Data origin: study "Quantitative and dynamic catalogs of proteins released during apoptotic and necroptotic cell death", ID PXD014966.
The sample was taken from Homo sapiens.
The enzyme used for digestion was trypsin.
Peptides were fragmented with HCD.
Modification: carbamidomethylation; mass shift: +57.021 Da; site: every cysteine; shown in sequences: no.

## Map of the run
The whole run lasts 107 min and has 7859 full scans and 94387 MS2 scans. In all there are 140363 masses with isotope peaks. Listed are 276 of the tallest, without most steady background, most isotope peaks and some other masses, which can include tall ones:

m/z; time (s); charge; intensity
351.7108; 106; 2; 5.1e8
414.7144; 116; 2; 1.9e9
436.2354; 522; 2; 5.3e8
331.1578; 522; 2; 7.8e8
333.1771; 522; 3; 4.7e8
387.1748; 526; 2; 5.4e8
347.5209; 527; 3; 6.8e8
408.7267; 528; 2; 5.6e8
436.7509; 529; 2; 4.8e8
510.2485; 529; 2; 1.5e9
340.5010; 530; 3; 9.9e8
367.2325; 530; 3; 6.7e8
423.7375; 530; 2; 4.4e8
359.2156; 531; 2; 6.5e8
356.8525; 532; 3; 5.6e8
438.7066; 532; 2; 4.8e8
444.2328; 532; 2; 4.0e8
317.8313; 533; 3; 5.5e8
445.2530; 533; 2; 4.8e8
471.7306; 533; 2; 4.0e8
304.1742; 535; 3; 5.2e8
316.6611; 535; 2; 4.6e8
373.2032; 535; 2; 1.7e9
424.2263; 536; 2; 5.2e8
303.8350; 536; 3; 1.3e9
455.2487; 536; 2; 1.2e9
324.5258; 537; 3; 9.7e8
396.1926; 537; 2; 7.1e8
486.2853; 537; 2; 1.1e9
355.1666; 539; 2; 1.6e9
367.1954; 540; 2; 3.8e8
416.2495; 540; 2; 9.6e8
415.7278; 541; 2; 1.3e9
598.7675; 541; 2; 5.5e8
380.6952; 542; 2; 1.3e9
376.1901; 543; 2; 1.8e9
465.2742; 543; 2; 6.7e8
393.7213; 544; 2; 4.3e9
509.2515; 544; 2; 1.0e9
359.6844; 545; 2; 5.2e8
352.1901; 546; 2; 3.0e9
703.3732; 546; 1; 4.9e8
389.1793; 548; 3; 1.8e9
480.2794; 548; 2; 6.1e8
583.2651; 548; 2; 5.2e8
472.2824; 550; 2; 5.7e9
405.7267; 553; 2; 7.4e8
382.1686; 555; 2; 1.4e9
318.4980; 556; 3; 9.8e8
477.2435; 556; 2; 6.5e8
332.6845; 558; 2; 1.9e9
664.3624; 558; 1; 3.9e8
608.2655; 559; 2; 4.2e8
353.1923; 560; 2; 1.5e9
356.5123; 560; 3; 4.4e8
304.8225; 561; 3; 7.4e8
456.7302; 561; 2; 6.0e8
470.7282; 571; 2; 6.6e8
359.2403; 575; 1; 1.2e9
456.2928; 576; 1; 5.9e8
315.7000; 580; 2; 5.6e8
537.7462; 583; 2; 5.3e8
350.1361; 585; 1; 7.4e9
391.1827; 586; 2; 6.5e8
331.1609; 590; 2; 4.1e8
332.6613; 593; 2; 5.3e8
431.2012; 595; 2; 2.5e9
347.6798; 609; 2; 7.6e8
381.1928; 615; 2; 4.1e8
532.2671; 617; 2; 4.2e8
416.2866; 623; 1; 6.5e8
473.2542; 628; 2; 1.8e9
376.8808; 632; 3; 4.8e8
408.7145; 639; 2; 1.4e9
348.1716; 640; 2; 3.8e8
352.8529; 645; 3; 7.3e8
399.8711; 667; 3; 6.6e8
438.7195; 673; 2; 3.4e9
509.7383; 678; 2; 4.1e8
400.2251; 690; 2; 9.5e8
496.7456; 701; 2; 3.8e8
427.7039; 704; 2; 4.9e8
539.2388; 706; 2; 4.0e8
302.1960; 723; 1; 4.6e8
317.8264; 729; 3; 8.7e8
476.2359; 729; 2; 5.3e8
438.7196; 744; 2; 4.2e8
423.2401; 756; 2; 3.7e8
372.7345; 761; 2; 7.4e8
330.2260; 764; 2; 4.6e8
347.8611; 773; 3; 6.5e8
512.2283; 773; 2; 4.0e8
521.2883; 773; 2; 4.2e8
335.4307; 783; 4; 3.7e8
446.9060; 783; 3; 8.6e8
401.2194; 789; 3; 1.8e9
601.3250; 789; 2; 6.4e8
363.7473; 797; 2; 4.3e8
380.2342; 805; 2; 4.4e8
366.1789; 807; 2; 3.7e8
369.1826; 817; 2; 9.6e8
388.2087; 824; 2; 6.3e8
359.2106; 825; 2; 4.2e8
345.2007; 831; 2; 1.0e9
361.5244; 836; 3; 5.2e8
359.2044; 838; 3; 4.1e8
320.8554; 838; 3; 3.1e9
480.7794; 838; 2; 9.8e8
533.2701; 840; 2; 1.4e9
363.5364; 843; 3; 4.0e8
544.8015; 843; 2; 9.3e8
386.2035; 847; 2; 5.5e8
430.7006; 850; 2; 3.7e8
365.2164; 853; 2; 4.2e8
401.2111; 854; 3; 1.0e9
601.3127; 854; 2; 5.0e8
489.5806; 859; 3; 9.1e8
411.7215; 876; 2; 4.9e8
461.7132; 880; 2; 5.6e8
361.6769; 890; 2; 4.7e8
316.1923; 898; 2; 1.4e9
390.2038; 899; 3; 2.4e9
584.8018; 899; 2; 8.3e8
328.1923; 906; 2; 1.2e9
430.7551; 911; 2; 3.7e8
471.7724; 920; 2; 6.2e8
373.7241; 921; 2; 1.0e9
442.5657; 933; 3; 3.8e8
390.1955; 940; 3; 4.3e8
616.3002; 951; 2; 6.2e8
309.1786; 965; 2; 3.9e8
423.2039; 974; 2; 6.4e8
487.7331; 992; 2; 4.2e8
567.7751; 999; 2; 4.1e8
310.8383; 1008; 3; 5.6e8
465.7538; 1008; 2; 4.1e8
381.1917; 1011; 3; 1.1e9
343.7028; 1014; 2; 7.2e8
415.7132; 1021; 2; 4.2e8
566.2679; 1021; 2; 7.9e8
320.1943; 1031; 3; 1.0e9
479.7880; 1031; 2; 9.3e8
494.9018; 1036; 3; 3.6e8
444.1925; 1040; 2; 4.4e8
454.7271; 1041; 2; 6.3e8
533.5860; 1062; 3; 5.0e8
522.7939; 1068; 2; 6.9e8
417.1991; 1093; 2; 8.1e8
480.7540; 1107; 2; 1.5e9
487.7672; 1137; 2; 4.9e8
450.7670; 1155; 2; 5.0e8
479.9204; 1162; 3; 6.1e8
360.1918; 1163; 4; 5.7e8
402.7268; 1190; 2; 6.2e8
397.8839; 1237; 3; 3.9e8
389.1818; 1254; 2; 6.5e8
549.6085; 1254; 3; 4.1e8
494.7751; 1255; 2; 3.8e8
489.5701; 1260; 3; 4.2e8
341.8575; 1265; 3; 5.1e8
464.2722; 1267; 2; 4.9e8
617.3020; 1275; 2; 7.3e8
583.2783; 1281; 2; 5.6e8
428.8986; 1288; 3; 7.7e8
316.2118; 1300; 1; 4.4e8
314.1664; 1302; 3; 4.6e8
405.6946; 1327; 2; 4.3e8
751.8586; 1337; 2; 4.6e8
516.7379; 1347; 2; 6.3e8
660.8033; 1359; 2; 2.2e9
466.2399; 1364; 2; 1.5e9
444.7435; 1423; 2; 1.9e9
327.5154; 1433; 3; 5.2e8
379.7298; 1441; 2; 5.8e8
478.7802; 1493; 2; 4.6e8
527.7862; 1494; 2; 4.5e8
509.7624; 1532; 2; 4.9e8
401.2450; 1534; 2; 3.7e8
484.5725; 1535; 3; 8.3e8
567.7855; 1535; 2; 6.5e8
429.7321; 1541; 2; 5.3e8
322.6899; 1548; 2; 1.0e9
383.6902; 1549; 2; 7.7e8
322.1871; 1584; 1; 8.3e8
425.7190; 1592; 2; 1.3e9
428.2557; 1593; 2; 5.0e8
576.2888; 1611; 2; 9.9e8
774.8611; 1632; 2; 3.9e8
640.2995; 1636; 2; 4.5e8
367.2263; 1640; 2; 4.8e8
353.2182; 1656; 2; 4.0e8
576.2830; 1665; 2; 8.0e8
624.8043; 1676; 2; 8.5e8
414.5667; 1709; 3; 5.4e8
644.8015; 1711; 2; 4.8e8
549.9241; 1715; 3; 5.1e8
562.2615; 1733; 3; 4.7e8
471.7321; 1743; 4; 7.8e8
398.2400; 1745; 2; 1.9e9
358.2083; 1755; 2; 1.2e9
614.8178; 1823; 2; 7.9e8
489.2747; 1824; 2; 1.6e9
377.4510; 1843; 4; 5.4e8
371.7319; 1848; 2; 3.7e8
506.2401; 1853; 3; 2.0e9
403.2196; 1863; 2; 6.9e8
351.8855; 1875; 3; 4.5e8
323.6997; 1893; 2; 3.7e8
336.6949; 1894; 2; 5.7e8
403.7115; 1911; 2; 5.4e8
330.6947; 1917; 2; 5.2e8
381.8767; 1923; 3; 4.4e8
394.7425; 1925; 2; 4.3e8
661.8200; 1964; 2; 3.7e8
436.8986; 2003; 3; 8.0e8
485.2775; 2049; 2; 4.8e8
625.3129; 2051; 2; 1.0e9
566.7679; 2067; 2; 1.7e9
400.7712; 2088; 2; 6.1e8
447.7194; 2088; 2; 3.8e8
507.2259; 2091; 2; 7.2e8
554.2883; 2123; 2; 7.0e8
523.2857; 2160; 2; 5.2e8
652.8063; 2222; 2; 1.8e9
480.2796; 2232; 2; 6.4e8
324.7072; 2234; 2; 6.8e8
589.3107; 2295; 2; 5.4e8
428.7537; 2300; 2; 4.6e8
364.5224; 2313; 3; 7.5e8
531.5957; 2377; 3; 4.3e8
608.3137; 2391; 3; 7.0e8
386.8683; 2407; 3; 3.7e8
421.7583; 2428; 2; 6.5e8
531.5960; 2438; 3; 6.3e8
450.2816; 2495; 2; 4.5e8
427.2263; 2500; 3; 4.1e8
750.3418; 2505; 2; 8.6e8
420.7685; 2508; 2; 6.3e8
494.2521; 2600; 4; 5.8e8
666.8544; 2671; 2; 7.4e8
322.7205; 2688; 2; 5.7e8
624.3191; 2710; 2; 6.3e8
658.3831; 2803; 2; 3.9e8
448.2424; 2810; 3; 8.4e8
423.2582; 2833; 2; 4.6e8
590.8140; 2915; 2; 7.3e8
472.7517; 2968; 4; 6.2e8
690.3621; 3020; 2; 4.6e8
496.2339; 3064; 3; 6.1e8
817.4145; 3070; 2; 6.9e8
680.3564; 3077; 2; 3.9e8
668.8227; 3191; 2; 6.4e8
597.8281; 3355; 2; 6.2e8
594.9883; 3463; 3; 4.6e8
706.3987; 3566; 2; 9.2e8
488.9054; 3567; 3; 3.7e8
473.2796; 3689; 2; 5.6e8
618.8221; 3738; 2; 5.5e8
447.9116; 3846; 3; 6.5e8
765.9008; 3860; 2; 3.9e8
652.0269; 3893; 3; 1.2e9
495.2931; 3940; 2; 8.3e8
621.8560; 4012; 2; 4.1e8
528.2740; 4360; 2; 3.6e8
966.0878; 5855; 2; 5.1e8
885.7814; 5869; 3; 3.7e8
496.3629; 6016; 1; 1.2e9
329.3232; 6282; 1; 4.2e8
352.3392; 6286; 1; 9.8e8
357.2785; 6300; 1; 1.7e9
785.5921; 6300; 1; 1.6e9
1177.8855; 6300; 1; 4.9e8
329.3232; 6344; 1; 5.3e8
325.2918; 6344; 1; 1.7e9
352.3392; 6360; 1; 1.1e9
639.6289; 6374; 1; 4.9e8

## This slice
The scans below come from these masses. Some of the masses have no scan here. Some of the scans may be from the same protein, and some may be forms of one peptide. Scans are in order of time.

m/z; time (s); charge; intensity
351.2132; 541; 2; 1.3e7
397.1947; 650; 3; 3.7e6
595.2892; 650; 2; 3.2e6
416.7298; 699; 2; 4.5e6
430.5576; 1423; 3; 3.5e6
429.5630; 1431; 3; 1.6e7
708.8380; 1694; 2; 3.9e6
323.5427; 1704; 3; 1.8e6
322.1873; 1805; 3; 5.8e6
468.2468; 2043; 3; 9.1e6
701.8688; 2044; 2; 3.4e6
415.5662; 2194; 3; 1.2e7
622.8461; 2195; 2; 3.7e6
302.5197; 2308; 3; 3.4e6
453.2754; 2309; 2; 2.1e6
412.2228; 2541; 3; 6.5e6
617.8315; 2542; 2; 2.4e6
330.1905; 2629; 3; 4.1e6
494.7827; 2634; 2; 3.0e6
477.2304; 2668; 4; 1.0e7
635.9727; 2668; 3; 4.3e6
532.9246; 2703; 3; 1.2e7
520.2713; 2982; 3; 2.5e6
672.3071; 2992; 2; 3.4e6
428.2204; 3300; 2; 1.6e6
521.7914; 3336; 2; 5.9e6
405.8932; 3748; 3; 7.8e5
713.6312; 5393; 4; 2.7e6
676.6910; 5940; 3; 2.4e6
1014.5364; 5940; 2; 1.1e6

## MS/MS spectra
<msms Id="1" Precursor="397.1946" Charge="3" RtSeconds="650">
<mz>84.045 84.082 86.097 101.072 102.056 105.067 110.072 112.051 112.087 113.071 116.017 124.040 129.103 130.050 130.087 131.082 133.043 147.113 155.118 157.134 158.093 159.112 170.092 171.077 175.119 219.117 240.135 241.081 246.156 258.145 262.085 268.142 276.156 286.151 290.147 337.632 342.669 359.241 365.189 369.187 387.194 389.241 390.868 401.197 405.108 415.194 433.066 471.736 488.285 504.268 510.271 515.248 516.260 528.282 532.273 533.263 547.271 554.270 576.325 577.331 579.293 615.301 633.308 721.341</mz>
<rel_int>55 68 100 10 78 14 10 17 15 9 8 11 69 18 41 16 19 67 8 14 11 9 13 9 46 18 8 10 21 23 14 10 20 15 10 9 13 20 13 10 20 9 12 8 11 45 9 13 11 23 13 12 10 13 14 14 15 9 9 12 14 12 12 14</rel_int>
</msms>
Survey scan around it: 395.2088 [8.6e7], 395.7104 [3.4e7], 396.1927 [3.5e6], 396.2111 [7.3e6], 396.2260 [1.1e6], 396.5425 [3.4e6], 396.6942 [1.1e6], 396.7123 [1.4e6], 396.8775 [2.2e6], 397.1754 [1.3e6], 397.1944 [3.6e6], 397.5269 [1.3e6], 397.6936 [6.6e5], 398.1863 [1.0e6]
Fragment ions: 147.11 = y1, 276.16 = y2, 533.26 = y4, 286.15 = b2, 415.19 = b3, 528.28 = b4, 129.10 = y1-H2O, 130.09 = y1-NH3, 258.15 = y2-H2O, 515.25 = y4-H2O, 268.14 = b2-H2O, 510.27 = b4-H2O, 102.06 = a1, 387.19 = a3, 84.05 = immonium E-H2O, 84.08 = immonium K-NH3, 86.10 = immonium L/I, 101.07 = immonium Q, 112.09 = immonium R-NH3
Hits: {"ERELEEQEK": 0.99}
From: Ubiquitin carboxyl-terminal hydrolase 47 (USP47, Q96K76)

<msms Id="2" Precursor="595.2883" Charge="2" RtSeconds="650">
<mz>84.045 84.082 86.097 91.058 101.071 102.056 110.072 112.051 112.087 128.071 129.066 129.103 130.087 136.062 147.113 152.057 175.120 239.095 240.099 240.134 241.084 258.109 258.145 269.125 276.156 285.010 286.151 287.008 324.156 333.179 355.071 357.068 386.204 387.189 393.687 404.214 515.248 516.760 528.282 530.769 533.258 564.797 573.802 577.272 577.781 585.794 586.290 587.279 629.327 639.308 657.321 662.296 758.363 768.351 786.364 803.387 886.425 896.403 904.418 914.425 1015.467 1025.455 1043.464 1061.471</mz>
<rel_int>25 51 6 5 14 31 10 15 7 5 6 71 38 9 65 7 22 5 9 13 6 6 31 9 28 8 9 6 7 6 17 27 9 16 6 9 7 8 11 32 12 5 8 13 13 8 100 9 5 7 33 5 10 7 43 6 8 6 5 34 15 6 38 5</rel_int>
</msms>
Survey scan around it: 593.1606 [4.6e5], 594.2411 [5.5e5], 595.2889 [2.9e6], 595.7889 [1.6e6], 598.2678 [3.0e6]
The same neutral mass as scan 1, at another charge and at about the same time. Shared peaks include that scan's b2, b4, y1, y2 and y4.
Fragment ions: 147.11 = y1, 276.16 = y2, 404.21 = y3, 533.26 = y4, 662.30 = y5, 904.42 = y7, 530.77 = y8++, 286.15 = b2, 528.28 = b4, 657.32 = b5, 786.36 = b6, 393.69 = b6++, 914.43 = b7, 1043.46 = b8, 129.10 = y1-H2O, 130.09 = y1-NH3, 258.15 = y2-H2O, 386.20 = y3-H2O, 387.19 = y3-NH3, 515.25 = y4-H2O, 758.36 = y6-NH3, 886.43 = y7-H2O, 269.13 = b2-NH3, 639.31 = b5-H2O, 768.35 = b6-H2O, 896.40 = b7-H2O, 1025.46 = b8-H2O, 102.06 = a1, 629.33 = a5, 1015.47 = a8, 586.29 = parent-H2O++, 240.10 = int. EQ-H2O, 258.11 = int. EQ, 84.05 = immonium E-H2O, 84.08 = immonium K-NH3, 86.10 = immonium L/I, 101.07 = immonium Q, 112.09 = immonium R-NH3
Hits: {"ERELEEQEK": 0.99}
From: Ubiquitin carboxyl-terminal hydrolase 47 (USP47, Q96K76)

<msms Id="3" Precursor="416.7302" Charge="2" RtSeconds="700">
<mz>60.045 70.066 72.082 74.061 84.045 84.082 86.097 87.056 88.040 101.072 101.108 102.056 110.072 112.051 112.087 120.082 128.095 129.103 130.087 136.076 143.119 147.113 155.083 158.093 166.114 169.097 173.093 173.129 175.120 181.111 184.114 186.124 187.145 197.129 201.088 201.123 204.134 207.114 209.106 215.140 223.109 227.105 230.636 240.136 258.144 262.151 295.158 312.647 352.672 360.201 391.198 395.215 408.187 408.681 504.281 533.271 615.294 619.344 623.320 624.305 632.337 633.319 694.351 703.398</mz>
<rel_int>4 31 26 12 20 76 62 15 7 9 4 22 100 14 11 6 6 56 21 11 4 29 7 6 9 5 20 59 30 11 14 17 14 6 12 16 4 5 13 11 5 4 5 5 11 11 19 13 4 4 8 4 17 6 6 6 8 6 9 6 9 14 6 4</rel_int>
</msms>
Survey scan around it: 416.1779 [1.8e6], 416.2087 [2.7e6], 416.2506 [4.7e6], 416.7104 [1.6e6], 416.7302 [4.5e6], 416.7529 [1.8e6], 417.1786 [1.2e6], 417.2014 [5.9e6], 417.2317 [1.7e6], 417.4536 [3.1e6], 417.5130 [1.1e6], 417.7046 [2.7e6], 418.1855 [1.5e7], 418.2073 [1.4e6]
Fragment ions: 147.11 = y1, 533.27 = y5, 632.34 = y6, 201.12 = b2, 129.10 = y1-H2O, 130.09 = y1-NH3, 223.11 = y4-NH3++, 60.05 = a1, 173.13 = a2, 72.08 = immonium V, 84.08 = immonium K-NH3, 86.10 = immonium L/I, 87.06 = immonium N, 101.11 = immonium K
Hits: {"SIVANSNK": 0.90}
From: WASH complex subunit 5 (WASHC5, Q12768)

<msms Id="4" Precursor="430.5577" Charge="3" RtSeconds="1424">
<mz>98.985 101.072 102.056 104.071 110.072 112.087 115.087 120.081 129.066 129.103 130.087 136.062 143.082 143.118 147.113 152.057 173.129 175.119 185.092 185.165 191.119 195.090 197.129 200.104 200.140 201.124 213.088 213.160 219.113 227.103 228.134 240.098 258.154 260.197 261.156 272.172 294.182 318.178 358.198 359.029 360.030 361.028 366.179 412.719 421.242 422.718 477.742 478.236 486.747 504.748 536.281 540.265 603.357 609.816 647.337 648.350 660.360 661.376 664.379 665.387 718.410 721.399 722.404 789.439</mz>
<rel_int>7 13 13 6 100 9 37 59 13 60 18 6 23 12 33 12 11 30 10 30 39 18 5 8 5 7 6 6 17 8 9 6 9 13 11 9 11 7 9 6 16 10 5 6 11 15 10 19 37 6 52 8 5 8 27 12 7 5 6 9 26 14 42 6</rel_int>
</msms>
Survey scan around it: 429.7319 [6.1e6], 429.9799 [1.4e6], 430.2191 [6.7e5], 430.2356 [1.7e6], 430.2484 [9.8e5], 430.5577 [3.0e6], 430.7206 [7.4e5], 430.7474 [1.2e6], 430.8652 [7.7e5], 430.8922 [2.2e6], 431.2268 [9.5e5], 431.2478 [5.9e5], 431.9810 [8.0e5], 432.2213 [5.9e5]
Fragment ions: 175.12 = y1, 272.17 = y2, 258.15 = y4++, 358.20 = y6++, 422.72 = y7++, 486.75 = y8++, 536.28 = y9++, 609.82 = y10++, 219.11 = b2, 477.74 = y8-H2O++, 478.24 = y8-NH3++, 191.12 = a2, 101.07 = immonium Q, 102.06 = immonium E, 112.09 = immonium R-NH3, 120.08 = immonium F
Hits: {"AFVQEAESRPR": 0.99}
From: Rho guanine nucleotide exchange factor 1 (ARHGEF1, Q92888)

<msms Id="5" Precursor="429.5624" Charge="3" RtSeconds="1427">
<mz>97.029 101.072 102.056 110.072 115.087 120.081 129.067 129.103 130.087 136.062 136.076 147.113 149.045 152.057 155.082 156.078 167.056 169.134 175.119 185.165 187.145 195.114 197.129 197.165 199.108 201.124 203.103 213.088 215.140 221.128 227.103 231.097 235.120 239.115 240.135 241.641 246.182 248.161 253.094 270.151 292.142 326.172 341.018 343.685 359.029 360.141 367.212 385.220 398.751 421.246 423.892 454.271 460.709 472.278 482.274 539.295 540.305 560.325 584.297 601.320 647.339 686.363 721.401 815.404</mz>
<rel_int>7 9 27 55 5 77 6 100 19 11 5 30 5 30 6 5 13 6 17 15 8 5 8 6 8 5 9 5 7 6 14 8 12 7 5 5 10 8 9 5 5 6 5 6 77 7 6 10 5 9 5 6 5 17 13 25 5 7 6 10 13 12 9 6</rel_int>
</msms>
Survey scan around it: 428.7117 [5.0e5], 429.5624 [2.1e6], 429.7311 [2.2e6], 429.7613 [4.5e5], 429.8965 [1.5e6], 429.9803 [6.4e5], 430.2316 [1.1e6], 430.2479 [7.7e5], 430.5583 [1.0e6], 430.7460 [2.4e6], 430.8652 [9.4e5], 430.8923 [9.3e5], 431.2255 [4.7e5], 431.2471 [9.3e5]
Fragment ions: 147.11 = y1, 248.16 = y2, 385.22 = y3, 482.27 = y4, 241.64 = y4++, 539.30 = y5, 270.15 = y5++, 686.36 = y6, 343.69 = y6++, 815.40 = y7, 472.28 = b4, 601.32 = b5, 129.10 = y1-H2O, 130.09 = y1-NH3, 367.21 = y3-H2O, 454.27 = b4-H2O, 584.30 = b5-NH3, 423.89 = parent-NH3+++, 292.14 = int. GPH, 360.14 = int. TEE, 102.06 = immonium E, 110.07 = immonium H, 120.08 = immonium F
Hits: {"KLTEEFGPHTK": 0.99}
From: Nck-associated protein 1-like (NCKAP1L, P55160)

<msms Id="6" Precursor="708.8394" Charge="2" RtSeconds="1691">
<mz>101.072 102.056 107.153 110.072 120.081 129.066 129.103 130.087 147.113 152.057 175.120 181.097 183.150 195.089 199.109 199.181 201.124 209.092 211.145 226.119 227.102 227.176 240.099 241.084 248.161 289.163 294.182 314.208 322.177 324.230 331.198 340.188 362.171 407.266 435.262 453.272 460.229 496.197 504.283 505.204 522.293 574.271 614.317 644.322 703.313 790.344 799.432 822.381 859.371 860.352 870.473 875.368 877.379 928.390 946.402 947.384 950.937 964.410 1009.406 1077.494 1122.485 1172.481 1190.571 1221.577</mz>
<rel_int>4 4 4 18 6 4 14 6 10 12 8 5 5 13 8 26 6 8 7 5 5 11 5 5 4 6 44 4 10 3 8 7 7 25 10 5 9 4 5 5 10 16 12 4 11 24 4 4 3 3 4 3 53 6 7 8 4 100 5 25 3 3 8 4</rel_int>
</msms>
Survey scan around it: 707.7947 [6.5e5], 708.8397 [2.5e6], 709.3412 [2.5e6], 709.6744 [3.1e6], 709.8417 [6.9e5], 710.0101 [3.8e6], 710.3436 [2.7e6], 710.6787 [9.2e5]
Fragment ions: 175.12 = y1, 289.16 = y3, 460.23 = y5, 574.27 = y6, 703.31 = y7, 790.34 = y8, 877.38 = y9, 964.41 = y10, 1077.49 = y11, 1190.57 = y12, 644.32 = y13++, 227.10 = b2, 340.19 = b3, 453.27 = b4, 859.37 = y9-H2O, 860.35 = y9-NH3, 946.40 = y10-H2O, 947.38 = y10-NH3, 209.09 = b2-H2O, 322.18 = b3-H2O, 435.26 = b4-H2O, 522.29 = b5-H2O, 102.06 = a1, 199.11 = a2, 183.15 = int. PL-CO, 201.12 = int. LS, 211.15 = int. PL, 314.21 = int. LLS, 324.23 = int. PLL
Hits: {"EPLLSSSENGNGGR": 0.99}
From: Rho guanine nucleotide exchange factor 1 (ARHGEF1, Q92888)
Looks chimeric with: ILEQEEEEEQAGKPGEPSK, charge 3, m/z 709.68; its peaks: 147.11 = y1, 227.18 = b2, 331.20 = y3, 614.32 = y6, 799.43 = y8, 870.47 = y9

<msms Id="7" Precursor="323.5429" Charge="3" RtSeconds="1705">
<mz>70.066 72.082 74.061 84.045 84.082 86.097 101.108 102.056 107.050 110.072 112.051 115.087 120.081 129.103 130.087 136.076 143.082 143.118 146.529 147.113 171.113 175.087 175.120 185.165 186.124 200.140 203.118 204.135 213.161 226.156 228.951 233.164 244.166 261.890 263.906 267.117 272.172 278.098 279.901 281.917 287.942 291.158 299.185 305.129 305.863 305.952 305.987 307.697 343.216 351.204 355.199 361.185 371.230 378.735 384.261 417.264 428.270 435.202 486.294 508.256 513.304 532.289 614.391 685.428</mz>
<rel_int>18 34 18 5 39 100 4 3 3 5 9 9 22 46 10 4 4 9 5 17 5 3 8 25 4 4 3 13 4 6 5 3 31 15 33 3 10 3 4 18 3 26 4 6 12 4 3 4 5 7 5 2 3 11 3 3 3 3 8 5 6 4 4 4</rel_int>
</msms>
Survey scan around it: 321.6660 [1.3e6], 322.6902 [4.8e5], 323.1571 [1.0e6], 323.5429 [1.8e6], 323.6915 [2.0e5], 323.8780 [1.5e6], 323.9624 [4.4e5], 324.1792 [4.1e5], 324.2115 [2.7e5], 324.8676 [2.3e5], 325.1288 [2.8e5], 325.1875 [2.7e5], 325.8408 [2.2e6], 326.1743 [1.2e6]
Fragment ions: 147.11 = y1, 74.06 = y1++, 244.17 = y2, 486.29 = y4, 614.39 = y5, 307.70 = y5++, 685.43 = y6, 343.22 = y6++, 378.74 = y7++, 428.27 = y8++, 213.16 = b2, 129.10 = y1-H2O, 130.09 = y1-NH3, 226.16 = y2-H2O, 355.20 = y3-H2O, 299.19 = y5-NH3++, 233.16 = b5-H2O++, 185.17 = a2, 115.09 = int. AA-CO, 143.08 = int. AA, 143.12 = int. VA-CO, 171.11 = int. VA, 200.14 = int. AK, 371.23 = int. KLE, 384.26 = int. AAKL, 70.07 = immonium P, 72.08 = immonium V, 84.05 = immonium E-H2O, 84.08 = immonium K-NH3, 86.10 = immonium L/I, 101.11 = immonium K, 102.06 = immonium E
Hits: {"LVAAKLEPK": 0.99}
From: Transmembrane 9 superfamily member 2 (TM9SF2, Q99805)

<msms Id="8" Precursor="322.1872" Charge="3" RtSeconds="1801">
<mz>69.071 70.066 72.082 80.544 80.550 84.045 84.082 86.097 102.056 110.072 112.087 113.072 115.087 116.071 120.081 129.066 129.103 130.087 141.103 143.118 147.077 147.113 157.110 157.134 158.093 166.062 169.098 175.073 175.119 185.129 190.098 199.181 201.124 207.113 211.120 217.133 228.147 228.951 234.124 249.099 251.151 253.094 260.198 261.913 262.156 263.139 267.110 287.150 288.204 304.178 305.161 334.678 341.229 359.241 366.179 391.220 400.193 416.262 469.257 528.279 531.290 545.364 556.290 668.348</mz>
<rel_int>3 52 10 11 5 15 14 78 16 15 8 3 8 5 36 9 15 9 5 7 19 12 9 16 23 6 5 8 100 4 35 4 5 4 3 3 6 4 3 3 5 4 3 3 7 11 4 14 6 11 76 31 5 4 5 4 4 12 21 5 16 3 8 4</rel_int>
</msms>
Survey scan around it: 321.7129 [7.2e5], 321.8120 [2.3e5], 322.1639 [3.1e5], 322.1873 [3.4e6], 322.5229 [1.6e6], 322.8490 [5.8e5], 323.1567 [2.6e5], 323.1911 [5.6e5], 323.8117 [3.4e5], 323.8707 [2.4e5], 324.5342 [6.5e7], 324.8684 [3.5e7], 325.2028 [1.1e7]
Fragment ions: 147.11 = y1, 260.20 = y2, 129.07 = b2, 129.10 = y1-H2O, 130.09 = y1-NH3, 263.14 = b6-NH3++, 72.08 = immonium V, 84.08 = immonium K-NH3, 86.10 = immonium L/I
Hits: {"AGAVKDYIK": 0.45, "none of these": 0.55}
From: DNA annealing helicase and endonuclease ZRANB3 (ZRANB3, Q5FWF4), if the peptide is right

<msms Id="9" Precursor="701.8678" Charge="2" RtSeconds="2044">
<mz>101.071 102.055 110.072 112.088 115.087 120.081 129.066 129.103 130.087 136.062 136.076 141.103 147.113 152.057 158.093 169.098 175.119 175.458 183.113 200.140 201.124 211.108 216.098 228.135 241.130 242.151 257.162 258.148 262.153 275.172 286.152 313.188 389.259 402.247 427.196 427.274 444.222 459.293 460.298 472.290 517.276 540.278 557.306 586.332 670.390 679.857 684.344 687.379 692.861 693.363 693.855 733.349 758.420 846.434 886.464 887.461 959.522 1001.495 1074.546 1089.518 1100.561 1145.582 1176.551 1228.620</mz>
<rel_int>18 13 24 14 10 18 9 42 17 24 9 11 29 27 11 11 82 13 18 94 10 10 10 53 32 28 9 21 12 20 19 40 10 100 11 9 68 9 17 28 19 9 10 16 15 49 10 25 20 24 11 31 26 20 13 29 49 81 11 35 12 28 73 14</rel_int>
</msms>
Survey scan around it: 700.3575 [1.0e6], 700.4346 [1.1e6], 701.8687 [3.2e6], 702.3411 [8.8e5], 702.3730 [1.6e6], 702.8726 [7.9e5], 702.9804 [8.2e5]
Fragment ions: 175.12 = y1, 402.25 = y3, 517.28 = y4, 733.35 = y6, 846.43 = y7, 959.52 = y8, 1074.55 = y9, 1145.58 = y10, 444.22 = b4, 557.31 = b5, 670.39 = b6, 886.46 = b8, 1001.50 = b9, 1100.56 = b10, 1228.62 = b11, 158.09 = y1-NH3, 286.15 = y2-NH3, 241.13 = b2-NH3, 427.20 = b4-NH3, 540.28 = b5-NH3, 692.86 = parent-H2O++, 693.36 = parent-NH3++, 183.11 = int. IS-H2O, 201.12 = int. IS, 101.07 = immonium Q, 102.06 = immonium E, 112.09 = immonium R-NH3
Hits: {"TRADLISEDVQR": 0.99}
From: Rho guanine nucleotide exchange factor 1 (ARHGEF1, Q92888)
Looks chimeric with: NLSSDEATNPISR, charge 2, m/z 702.34; its peaks: 228.14 = b2, 262.15 = y2, 472.29 = y4, 586.33 = y5, 687.38 = y6, 758.42 = y7, 887.46 = y8, 1089.52 = y10, 1176.55 = y11

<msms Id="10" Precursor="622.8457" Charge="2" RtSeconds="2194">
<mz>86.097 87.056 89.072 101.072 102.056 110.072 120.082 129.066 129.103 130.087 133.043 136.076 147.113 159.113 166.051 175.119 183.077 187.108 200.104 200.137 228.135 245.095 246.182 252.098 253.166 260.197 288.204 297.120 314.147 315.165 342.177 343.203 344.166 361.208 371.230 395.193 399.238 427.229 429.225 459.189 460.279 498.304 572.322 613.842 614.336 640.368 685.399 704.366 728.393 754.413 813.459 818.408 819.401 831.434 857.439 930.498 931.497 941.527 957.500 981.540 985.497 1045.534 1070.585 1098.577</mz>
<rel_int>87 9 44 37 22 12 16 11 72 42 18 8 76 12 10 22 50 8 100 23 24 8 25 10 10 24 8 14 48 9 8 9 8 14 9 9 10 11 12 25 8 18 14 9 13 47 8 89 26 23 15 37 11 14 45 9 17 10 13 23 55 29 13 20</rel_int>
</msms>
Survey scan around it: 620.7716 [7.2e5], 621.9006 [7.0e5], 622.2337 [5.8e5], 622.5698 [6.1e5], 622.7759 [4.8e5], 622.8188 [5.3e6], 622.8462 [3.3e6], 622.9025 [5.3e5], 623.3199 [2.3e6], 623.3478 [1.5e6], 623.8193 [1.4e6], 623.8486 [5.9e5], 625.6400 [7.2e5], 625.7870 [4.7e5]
Fragment ions: 147.11 = y1, 260.20 = y2, 498.30 = b4, 728.39 = b6, 857.44 = b7, 429.23 = b7++, 985.50 = b8, 1098.58 = b9, 129.10 = y1-H2O, 130.09 = y1-NH3, 371.23 = y3-NH3, 315.17 = y5-NH3++, 957.50 = y8-H2O, 253.17 = b2-NH3, 1070.59 = a9, 613.84 = parent-H2O++, 614.34 = parent-NH3++, 86.10 = immonium L/I, 101.07 = immonium Q, 102.06 = immonium E
Hits: {"IRLDTEEQLK": 0.99}
From: Polyribonucleotide nucleotidyltransferase 1, mitochondrial (PNPT1, Q8TCS8)
Looks chimeric with: AQNLNPM(+15.99)VDVK, charge 2, m/z 622.82; its peaks: 200.10 = b2, 246.18 = y2, 314.15 = b3, 361.21 = y3, 427.23 = b4, 460.28 = y4, 704.37 = y6, 818.41 = y7, 931.50 = y8, 1045.53 = y9

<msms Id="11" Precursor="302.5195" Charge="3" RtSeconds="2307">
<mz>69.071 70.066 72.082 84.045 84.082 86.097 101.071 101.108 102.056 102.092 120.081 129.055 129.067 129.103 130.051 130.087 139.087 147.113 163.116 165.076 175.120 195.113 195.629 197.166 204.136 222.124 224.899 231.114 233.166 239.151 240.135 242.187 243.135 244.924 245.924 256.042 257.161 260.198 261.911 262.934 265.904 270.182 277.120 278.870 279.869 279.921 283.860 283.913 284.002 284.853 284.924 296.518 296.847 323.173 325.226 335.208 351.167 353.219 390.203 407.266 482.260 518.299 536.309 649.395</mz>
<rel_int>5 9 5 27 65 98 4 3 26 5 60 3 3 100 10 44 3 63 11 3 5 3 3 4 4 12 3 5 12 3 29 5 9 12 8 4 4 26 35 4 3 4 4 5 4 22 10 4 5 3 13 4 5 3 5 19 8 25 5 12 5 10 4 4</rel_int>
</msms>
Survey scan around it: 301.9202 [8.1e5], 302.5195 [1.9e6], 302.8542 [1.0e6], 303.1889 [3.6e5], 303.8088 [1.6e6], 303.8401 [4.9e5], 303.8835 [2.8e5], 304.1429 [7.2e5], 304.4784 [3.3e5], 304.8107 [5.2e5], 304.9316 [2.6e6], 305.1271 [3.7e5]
Fragment ions: 147.11 = y1, 260.20 = y2, 407.27 = y3, 204.14 = y3++, 536.31 = y4, 649.40 = y5, 257.16 = b2, 129.10 = y1-H2O, 130.09 = y1-NH3, 242.19 = y2-H2O, 518.30 = y4-H2O, 239.15 = b2-H2O, 240.14 = b2-NH3, 353.22 = b3-NH3, 482.26 = b4-NH3, 101.07 = a1, 296.52 = parent-H2O+++, 296.85 = parent-NH3+++, 243.14 = int. LE, 277.12 = int. EF, 390.20 = int. LEF, 84.05 = immonium E-H2O, 84.08 = immonium K-NH3, 86.10 = immonium L/I, 101.11 = immonium K, 102.06 = immonium E, 120.08 = immonium F
Hits: {"QKLEFLK": 0.99}
From: Transmembrane 9 superfamily member 2 (TM9SF2, Q99805)

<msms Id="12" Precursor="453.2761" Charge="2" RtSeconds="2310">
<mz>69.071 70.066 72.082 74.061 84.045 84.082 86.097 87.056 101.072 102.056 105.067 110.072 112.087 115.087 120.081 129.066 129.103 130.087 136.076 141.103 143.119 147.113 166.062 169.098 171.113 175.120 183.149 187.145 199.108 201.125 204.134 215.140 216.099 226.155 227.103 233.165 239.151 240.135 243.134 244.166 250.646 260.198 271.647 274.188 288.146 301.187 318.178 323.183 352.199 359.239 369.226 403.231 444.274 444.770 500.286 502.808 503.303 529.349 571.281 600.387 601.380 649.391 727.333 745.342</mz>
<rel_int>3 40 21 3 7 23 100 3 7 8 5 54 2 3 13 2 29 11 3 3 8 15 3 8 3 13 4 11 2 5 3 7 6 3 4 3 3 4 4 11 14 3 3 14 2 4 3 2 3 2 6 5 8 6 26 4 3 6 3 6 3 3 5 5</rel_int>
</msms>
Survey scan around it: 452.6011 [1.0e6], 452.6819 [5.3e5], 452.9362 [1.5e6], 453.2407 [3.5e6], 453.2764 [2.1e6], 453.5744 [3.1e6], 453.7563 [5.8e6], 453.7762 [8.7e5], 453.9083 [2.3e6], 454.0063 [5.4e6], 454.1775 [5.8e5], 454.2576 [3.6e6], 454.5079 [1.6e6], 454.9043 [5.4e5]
Same neutral mass as scan 11, in a different charge state and at about the same time. Recurring here: that scan's y1, y2 and y5.
Fragment ions: 147.11 = y1, 260.20 = y2, 649.39 = y5, 129.10 = y1-H2O, 130.09 = y1-NH3, 239.15 = b2-H2O, 240.14 = b2-NH3, 101.07 = a1, 444.27 = parent-H2O++, 444.77 = parent-NH3++, 84.05 = immonium E-H2O, 84.08 = immonium K-NH3, 86.10 = immonium L/I, 102.06 = immonium E, 120.08 = immonium F
Hits: {"QKLEFLK": 0.85, "none of these": 0.15}
From: Transmembrane 9 superfamily member 2 (TM9SF2, Q99805)

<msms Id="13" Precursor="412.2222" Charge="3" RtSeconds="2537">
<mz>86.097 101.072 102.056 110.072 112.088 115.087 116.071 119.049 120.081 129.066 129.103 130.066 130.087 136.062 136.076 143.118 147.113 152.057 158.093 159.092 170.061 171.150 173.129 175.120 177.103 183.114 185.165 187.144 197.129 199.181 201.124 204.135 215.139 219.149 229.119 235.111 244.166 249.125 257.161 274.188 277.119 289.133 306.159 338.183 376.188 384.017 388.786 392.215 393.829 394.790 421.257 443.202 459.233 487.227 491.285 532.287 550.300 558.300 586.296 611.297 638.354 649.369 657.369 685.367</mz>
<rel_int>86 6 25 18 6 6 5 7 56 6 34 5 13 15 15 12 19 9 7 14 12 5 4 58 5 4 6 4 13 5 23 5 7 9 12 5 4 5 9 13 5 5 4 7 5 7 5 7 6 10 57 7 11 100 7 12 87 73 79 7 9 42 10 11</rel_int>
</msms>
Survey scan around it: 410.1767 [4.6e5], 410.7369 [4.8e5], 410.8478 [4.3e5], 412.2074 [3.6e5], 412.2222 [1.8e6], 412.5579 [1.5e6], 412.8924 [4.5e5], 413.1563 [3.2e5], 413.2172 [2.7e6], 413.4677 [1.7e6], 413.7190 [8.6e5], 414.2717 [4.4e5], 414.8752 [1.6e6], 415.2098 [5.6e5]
Fragment ions: 175.12 = y1, 274.19 = y2, 421.26 = y3, 550.30 = y4, 649.37 = y5, 487.23 = b5, 586.30 = b6, 685.37 = b7, 158.09 = y1-NH3, 257.16 = y2-NH3, 532.29 = y4-H2O, 235.11 = b5-H2O++, 459.23 = a5, 558.30 = a6, 657.37 = a7, 201.12 = int. VE-CO, 229.12 = int. VE, 249.13 = int. EF-CO, 277.12 = int. EF, 376.19 = int. VEF, 102.06 = immonium E, 112.09 = immonium R-NH3, 120.08 = immonium F
Hits: {"RDGTGVVEFVR": 0.99}
From: Serine/arginine-rich splicing factor 1 (SRSF1, Q07955)

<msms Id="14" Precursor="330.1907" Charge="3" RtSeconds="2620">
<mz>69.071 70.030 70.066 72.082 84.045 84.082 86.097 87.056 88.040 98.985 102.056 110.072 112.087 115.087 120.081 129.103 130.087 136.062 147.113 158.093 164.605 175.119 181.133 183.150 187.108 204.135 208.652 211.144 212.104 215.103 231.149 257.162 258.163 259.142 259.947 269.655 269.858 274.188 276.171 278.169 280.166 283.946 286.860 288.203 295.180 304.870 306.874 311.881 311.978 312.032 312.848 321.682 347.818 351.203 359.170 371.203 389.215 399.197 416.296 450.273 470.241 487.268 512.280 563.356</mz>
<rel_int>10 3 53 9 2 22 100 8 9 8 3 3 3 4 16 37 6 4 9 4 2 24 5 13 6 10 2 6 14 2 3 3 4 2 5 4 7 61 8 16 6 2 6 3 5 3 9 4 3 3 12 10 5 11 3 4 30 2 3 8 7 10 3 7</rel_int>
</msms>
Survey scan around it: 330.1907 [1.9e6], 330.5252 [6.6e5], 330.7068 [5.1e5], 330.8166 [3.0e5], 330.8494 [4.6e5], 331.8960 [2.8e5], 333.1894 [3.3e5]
Fragment ions: 175.12 = y1, 274.19 = y2, 389.22 = y3, 276.17 = b2, 487.27 = b4, 158.09 = y1-NH3, 257.16 = y2-NH3, 371.20 = y3-H2O, 258.16 = b2-H2O, 259.14 = b2-NH3, 470.24 = b4-NH3, 187.11 = int. DV-CO, 212.10 = int. PN, 215.10 = int. DV, 359.17 = int. FPN, 70.07 = immonium P, 72.08 = immonium V, 84.08 = immonium K-NH3, 86.10 = immonium L/I, 87.06 = immonium N, 88.04 = immonium D, 112.09 = immonium R-NH3, 120.08 = immonium F
Hits: {"KFPNIDVR": 0.99}
From: Nck-associated protein 1-like (NCKAP1L, P55160)

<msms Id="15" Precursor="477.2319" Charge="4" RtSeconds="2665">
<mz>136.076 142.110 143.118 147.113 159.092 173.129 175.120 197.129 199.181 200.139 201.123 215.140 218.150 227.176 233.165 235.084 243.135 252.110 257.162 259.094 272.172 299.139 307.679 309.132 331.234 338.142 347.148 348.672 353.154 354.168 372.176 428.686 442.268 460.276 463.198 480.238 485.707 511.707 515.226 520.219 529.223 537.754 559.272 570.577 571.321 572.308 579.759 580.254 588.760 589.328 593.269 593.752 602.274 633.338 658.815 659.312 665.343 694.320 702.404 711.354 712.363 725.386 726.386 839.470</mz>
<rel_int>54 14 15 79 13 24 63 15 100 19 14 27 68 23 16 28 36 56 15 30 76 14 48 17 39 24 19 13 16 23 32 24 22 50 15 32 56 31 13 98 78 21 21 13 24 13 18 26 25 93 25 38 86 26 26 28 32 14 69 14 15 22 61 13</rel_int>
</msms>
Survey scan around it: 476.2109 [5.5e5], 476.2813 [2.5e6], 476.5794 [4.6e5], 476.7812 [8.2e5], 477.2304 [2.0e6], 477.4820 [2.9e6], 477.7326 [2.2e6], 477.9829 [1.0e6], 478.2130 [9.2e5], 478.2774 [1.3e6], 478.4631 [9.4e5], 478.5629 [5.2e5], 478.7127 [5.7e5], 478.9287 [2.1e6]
Fragment ions: 147.11 = y1, 218.15 = y2, 331.23 = y3, 460.28 = y4, 702.40 = y6, 252.11 = b2, 309.13 = b3, 559.27 = b5, 348.67 = b6++, 428.69 = b7++, 485.71 = b8++, 529.22 = b9++, 353.15 = b9+++, 200.14 = y2-H2O, 201.12 = y2-NH3, 442.27 = y4-H2O, 235.08 = b2-NH3, 520.22 = b9-H2O++, 593.75 = b10-H2O++, 215.14 = int. LE-CO, 243.14 = int. LE, 259.09 = int. EE, 354.17 = int. LEE-H2O, 372.18 = int. LEE
Hits: {"NHGLHHCNSFLEELAK": 0.99}
From: Nck-associated protein 1-like (NCKAP1L, P55160)

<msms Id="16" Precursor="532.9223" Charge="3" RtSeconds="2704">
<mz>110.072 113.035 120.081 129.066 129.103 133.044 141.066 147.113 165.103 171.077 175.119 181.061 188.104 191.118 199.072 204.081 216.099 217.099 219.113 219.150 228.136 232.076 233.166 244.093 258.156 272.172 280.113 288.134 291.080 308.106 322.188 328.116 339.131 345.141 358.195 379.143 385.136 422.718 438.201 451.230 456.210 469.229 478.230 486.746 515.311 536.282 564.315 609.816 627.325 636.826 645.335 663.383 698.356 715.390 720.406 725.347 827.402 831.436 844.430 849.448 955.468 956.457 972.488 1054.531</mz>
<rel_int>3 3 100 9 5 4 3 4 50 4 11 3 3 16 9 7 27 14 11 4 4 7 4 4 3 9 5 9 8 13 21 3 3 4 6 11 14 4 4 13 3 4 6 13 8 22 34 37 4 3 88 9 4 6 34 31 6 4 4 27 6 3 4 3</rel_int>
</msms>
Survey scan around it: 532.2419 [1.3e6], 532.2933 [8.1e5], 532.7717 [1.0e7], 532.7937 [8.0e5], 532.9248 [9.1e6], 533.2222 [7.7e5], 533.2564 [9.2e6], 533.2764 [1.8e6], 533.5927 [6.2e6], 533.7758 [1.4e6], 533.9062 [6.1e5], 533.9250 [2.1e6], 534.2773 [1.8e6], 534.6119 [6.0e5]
Against scan 4, the neutral mass is about 307.09 Da heavier. Recurring here: that scan's y1, y2, y4++, y6++, y7++, y8++, y9++ and y10++.
Fragment ions: 175.12 = y1, 272.17 = y2, 515.31 = y4, 258.16 = y4++, 715.39 = y6, 358.20 = y6++, 844.43 = y7, 422.72 = y7++, 972.49 = y8, 486.75 = y8++, 536.28 = y9++, 609.82 = y10++, 645.34 = y11++, 725.35 = y12++, 308.11 = b2, 379.14 = b3, 627.33 = y5-NH3, 698.36 = y6-NH3, 827.40 = y7-NH3, 955.47 = y8-NH3, 478.23 = y8-NH3++, 1054.53 = y9-NH3, 636.83 = y11-NH3++, 280.11 = a2, 191.12 = int. AF-CO, 204.08 = int. CA-CO, 219.11 = int. AF, 228.14 = int. VQ, 232.08 = int. CA, 120.08 = immonium F, 133.04 = immonium C(cam)
Hits: {"FCAFVQEAESRPR": 0.99}
From: Rho guanine nucleotide exchange factor 1 (ARHGEF1, Q92888)
Looks chimeric with: TNEGVIEFR, charge 2, m/z 532.77; its peaks: 216.10 = b2, 322.19 = y2, 345.14 = b3, 451.23 = y3, 564.32 = y4, 663.38 = y5, 720.41 = y6, 849.45 = y7

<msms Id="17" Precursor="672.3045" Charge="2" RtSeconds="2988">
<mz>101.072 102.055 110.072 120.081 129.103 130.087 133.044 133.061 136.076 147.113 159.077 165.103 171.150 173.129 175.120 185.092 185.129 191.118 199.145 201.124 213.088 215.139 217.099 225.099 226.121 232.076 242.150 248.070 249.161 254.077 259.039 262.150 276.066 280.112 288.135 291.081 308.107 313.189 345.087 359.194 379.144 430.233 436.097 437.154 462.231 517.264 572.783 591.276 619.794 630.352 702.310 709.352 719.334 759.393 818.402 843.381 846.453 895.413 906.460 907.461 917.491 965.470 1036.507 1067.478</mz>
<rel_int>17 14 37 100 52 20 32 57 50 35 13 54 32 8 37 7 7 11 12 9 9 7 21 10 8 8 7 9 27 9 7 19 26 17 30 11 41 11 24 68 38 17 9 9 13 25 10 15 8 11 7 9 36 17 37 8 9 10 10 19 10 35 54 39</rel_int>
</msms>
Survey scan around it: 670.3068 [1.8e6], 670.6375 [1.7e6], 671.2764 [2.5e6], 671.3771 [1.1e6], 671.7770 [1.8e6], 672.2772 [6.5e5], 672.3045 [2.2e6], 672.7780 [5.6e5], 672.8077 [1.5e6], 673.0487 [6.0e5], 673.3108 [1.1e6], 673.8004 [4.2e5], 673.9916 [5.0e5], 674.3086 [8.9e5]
Relative to scan 16, this peptide measures about 253.15 Da lighter. Recurring here: that scan's b2, b3 and y1. Moved by the same mass: scan 16's y6 to 462.23 (y4 here), y7 to 591.28 (y5 here), y8 to 719.33 (y6 here).
Fragment ions: 175.12 = y1, 262.15 = y2, 462.23 = y4, 591.28 = y5, 719.33 = y6, 818.40 = y7, 965.47 = y8, 1036.51 = y9, 308.11 = b2, 379.14 = b3, 702.31 = y6-NH3, 280.11 = a2, 101.07 = immonium Q, 102.06 = immonium E, 120.08 = immonium F, 133.04 = immonium C(cam)
Hits: {"FCAFVQEAESR": 0.99}
From: Rho guanine nucleotide exchange factor 1 (ARHGEF1, Q92888)

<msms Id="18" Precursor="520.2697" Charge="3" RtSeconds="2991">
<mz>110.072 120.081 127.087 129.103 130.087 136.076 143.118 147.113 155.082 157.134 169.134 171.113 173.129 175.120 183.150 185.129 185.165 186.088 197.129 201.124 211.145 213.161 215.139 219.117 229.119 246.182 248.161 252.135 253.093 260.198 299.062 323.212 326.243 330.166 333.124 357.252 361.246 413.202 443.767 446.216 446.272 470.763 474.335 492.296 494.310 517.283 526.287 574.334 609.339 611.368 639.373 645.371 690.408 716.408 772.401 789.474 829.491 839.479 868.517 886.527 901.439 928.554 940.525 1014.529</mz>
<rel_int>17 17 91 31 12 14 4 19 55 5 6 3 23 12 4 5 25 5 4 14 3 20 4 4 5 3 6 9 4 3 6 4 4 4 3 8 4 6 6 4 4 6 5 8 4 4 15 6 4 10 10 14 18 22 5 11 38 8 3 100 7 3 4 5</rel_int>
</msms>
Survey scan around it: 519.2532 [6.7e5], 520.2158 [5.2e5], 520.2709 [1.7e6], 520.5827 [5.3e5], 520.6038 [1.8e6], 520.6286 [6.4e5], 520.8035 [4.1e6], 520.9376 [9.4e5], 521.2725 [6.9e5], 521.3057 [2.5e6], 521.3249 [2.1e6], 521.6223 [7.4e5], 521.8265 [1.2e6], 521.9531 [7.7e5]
Fragment ions: 147.11 = y1, 260.20 = y2, 357.25 = y3, 494.31 = y4, 609.34 = y5, 772.40 = y6, 901.44 = y7, 1014.53 = y8, 171.11 = b2, 129.10 = y1-H2O, 130.09 = y1-NH3, 143.12 = a2, 110.07 = immonium H, 136.08 = immonium Y
Hits: {"LGQM(+15.99)VLEYDHPLK": 0.90}
From: Nck-associated protein 1-like (NCKAP1L, P55160)

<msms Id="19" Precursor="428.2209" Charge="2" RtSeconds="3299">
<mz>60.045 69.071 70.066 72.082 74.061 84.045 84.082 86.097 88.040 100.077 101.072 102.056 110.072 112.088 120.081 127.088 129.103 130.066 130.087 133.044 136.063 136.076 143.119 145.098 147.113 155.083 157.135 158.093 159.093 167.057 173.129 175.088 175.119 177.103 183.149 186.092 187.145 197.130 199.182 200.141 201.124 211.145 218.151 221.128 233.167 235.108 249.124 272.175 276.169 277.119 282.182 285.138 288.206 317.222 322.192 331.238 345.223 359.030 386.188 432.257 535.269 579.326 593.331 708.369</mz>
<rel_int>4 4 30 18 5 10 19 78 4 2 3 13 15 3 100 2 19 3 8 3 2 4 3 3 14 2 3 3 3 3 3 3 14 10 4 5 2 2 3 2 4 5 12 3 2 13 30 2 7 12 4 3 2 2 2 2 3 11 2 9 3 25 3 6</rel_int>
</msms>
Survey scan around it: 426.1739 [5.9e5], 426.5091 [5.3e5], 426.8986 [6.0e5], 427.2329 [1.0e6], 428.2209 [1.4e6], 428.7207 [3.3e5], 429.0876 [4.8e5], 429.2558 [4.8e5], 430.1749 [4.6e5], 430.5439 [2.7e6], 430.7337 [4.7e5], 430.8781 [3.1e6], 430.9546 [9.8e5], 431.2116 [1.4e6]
Fragment ions: 175.12 = y1, 288.21 = y2, 345.22 = y3, 432.26 = y4, 579.33 = y5, 708.37 = y6, 277.12 = b2, 158.09 = y1-NH3, 249.12 = a2, 235.11 = int. FS, 60.05 = immonium S, 84.05 = immonium E-H2O, 86.10 = immonium L/I, 102.06 = immonium E, 112.09 = immonium R-NH3, 120.08 = immonium F
Hits: {"FEFSGLR": 0.99}
From: Nck-associated protein 1-like (NCKAP1L, P55160)

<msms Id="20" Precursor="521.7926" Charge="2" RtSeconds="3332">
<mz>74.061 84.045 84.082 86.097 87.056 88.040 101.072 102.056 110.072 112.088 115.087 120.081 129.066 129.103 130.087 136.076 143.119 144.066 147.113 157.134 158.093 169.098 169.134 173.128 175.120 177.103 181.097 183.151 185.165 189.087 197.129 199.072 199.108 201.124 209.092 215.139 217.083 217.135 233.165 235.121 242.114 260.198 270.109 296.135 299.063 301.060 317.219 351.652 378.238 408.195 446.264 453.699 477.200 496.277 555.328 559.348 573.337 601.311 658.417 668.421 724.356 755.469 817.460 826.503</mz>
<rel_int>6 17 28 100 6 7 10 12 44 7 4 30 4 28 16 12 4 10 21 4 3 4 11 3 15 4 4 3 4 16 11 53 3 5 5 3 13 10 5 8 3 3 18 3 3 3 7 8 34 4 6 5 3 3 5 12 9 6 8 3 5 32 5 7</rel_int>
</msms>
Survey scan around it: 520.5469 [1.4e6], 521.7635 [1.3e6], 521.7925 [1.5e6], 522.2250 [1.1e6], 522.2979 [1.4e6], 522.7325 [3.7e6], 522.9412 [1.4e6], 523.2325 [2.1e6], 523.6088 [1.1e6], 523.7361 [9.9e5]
Fragment ions: 147.11 = y1, 260.20 = y2, 317.22 = y3, 446.26 = y4, 559.35 = y5, 658.42 = y6, 755.47 = y7, 378.24 = y7++, 826.50 = y8, 217.08 = b2, 129.10 = y1-H2O, 130.09 = y1-NH3, 199.07 = b2-H2O, 270.11 = b3-H2O, 88.04 = a1, 189.09 = a2, 169.10 = int. AP, 169.13 = int. PV-CO, 197.13 = int. PV, 496.28 = int. PVLEG, 74.06 = immonium T, 84.05 = immonium E-H2O, 84.08 = immonium K-NH3, 86.10 = immonium L/I, 102.06 = immonium E
Hits: {"DTAPVLEGLK": 0.99}
From: Mitochondrial proton/calcium exchanger protein (LETM1, O95202)

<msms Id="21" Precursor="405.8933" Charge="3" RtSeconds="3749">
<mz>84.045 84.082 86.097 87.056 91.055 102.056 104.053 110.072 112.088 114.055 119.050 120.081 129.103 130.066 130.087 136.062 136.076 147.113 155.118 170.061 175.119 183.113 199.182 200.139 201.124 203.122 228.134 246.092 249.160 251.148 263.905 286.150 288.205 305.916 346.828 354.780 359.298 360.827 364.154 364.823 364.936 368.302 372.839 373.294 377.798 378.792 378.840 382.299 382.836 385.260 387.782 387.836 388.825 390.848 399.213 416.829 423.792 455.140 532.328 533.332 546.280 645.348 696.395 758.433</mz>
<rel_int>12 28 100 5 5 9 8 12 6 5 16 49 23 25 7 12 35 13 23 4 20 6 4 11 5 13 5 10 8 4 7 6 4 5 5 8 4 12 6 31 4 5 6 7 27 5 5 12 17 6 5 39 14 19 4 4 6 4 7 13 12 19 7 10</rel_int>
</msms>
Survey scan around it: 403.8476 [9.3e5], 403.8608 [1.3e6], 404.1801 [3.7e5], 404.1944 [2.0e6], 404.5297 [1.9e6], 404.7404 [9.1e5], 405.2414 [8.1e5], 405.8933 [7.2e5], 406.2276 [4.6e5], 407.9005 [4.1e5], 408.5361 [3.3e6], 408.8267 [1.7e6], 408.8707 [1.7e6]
Fragment ions: 175.12 = y1, 399.21 = y3, 546.28 = y4, 645.35 = y5, 758.43 = y6, 203.12 = a2, 86.10 = immonium L/I, 87.06 = immonium N, 104.05 = immonium M, 110.07 = immonium H, 112.09 = immonium R-NH3, 120.08 = immonium F
Hits: {"VMNLIVFHSR": 0.99}
From: Nck-associated protein 1-like (NCKAP1L, P55160)

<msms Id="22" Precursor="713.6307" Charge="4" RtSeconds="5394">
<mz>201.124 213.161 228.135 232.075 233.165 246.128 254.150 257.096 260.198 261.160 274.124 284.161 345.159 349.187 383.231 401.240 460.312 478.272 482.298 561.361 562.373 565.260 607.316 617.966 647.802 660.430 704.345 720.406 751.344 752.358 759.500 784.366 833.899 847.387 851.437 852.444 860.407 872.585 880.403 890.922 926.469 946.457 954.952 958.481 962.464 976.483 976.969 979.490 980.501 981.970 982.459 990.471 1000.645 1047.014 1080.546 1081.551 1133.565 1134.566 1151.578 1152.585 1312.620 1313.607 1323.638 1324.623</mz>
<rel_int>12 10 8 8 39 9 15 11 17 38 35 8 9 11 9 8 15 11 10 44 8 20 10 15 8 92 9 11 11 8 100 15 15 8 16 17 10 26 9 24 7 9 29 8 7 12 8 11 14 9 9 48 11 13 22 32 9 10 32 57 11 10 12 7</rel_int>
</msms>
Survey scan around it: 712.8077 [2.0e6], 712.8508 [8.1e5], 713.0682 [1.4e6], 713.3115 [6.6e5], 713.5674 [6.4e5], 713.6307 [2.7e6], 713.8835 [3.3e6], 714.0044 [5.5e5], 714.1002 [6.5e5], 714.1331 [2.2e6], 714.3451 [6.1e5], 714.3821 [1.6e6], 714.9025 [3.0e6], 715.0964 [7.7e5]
Fragment ions: 260.20 = y2, 460.31 = y4, 561.36 = y5, 660.43 = y6, 759.50 = y7, 872.59 = y8, 1000.65 = y10, 261.16 = b2, 847.39 = b7, 1323.64 = b11, 784.37 = b13++, 833.90 = b14++, 890.92 = b15++, 617.97 = b16+++, 954.95 = b17++, 990.47 = b18++, 1047.01 = b19++, 233.17 = a2, 201.12 = int. VT, 213.16 = int. IV, 228.14 = int. LN, 401.24 = int. VTSL
Hits: {"LFLNEDDKPHNPM(+15.99)VNAGAIVVTSLIK": 0.99}
From: Glutaminase kidney isoform, mitochondrial (GLS, O94925)

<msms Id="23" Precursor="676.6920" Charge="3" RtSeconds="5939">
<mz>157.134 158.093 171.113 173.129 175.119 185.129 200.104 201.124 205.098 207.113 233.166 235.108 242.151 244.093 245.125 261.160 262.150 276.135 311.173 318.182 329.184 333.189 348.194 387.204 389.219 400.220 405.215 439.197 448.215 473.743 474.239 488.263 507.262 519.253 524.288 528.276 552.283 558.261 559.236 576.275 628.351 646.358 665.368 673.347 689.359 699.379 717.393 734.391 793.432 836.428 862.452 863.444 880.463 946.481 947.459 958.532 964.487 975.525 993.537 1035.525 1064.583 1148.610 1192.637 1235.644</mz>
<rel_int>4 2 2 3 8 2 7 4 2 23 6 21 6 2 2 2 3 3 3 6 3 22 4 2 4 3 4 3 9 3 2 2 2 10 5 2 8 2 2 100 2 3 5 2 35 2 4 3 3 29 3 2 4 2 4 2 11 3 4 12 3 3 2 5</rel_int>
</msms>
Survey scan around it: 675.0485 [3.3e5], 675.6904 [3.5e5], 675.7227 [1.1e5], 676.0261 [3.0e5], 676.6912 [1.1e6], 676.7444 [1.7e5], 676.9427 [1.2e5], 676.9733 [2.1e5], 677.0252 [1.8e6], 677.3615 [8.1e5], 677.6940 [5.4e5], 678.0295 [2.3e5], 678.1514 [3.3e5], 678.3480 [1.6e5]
Fragment ions: 175.12 = y1, 262.15 = y2, 333.19 = y3, 448.22 = y4, 519.25 = y5, 576.28 = y6, 689.36 = y7, 836.43 = y8, 964.49 = y9, 1035.53 = y10, 1148.61 = y11, 1235.64 = y12, 235.11 = b2, 348.19 = b3, 405.22 = b4, 552.28 = b5, 665.37 = b6, 793.43 = b7, 880.46 = b8, 993.54 = b9, 1064.58 = b10, 1192.64 = b11, 158.09 = y1-NH3, 245.13 = y2-NH3, 558.26 = y6-H2O, 946.48 = y9-H2O, 947.46 = y9-NH3, 473.74 = y9-H2O++, 474.24 = y9-NH3++, 673.35 = y13-H2O++, 387.20 = b4-H2O, 862.45 = b8-H2O, 975.53 = b9-H2O, 207.11 = a2, 524.29 = a5, 157.13 = int. LA-CO, 171.11 = int. IG, 173.13 = int. SL-CO, 185.13 = int. LA, 200.10 = int. AQ, 201.12 = int. SL, 205.10 = int. GF, 233.17 = int. FI-CO, 242.15 = int. IQ, 244.09 = int. GAD, 261.16 = int. FI, 276.14 = int. QF, 311.17 = int. IQS-H2O, 318.18 = int. IGF, 329.18 = int. IQS, 389.22 = int. FIQ, 400.22 = int. QSLA
Hits: {"AYIGFIQSLAQFLGADASR": 0.99}
From: Nck-associated protein 1-like (NCKAP1L, P55160)

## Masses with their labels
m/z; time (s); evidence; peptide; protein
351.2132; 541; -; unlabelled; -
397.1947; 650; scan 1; ERELEEQEK; USP47
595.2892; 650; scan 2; ERELEEQEK; USP47
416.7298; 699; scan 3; SIVANSNK; WASHC5
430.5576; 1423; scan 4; AFVQEAESRPR; ARHGEF1
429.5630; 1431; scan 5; KLTEEFGPHTK; NCKAP1L
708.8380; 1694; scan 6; EPLLSSSENGNGGR; ARHGEF1
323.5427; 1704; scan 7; LVAAKLEPK; TM9SF2
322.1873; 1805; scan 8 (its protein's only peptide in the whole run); AGAVKDYIK (only a guess); ZRANB3, if the peptide is right (rests on one peptide)
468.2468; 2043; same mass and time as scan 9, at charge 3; TRADLISEDVQR; ARHGEF1
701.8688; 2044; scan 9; TRADLISEDVQR; ARHGEF1
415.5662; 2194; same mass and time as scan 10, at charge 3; IRLDTEEQLK; PNPT1
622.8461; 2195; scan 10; IRLDTEEQLK; PNPT1
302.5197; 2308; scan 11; QKLEFLK; TM9SF2
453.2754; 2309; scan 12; QKLEFLK; TM9SF2
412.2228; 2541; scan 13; RDGTGVVEFVR; SRSF1
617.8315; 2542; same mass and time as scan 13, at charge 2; RDGTGVVEFVR; SRSF1
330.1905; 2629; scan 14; KFPNIDVR; NCKAP1L
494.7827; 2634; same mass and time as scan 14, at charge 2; KFPNIDVR; NCKAP1L
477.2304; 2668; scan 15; NHGLHHCNSFLEELAK; NCKAP1L
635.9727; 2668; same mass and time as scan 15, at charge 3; NHGLHHCNSFLEELAK; NCKAP1L
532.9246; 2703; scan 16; FCAFVQEAESRPR; ARHGEF1
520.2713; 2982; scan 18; LGQM(+15.99)VLEYDHPLK; NCKAP1L
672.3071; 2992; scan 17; FCAFVQEAESR; ARHGEF1
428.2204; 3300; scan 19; FEFSGLR; NCKAP1L
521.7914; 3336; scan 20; DTAPVLEGLK; LETM1
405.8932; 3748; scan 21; VMNLIVFHSR; NCKAP1L
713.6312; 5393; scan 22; LFLNEDDKPHNPM(+15.99)VNAGAIVVTSLIK; GLS
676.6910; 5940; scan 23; AYIGFIQSLAQFLGADASR; NCKAP1L
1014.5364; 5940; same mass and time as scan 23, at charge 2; AYIGFIQSLAQFLGADASR; NCKAP1L

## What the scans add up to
- Scans 4, 6, 9, 16 and 17: 5 peptides of Rho guanine nucleotide exchange factor 1 (ARHGEF1, Q92888). These scans cover residues 125-136, 536-548 and 782-795 of its 912 residues.
- Scans 5, 14, 15, 18, 19, 21 and 23: 7 peptides of Nck-associated protein 1-like (NCKAP1L, P55160). These scans cover residues 61-68, 176-199, 480-486, 514-523, 592-607 and 746-764 of its 1127 residues.
- Scans 7, 11 and 12: 2 peptides of Transmembrane 9 superfamily member 2 (TM9SF2, Q99805). These scans cover residues 137-143 and 230-238 of its 663 residues.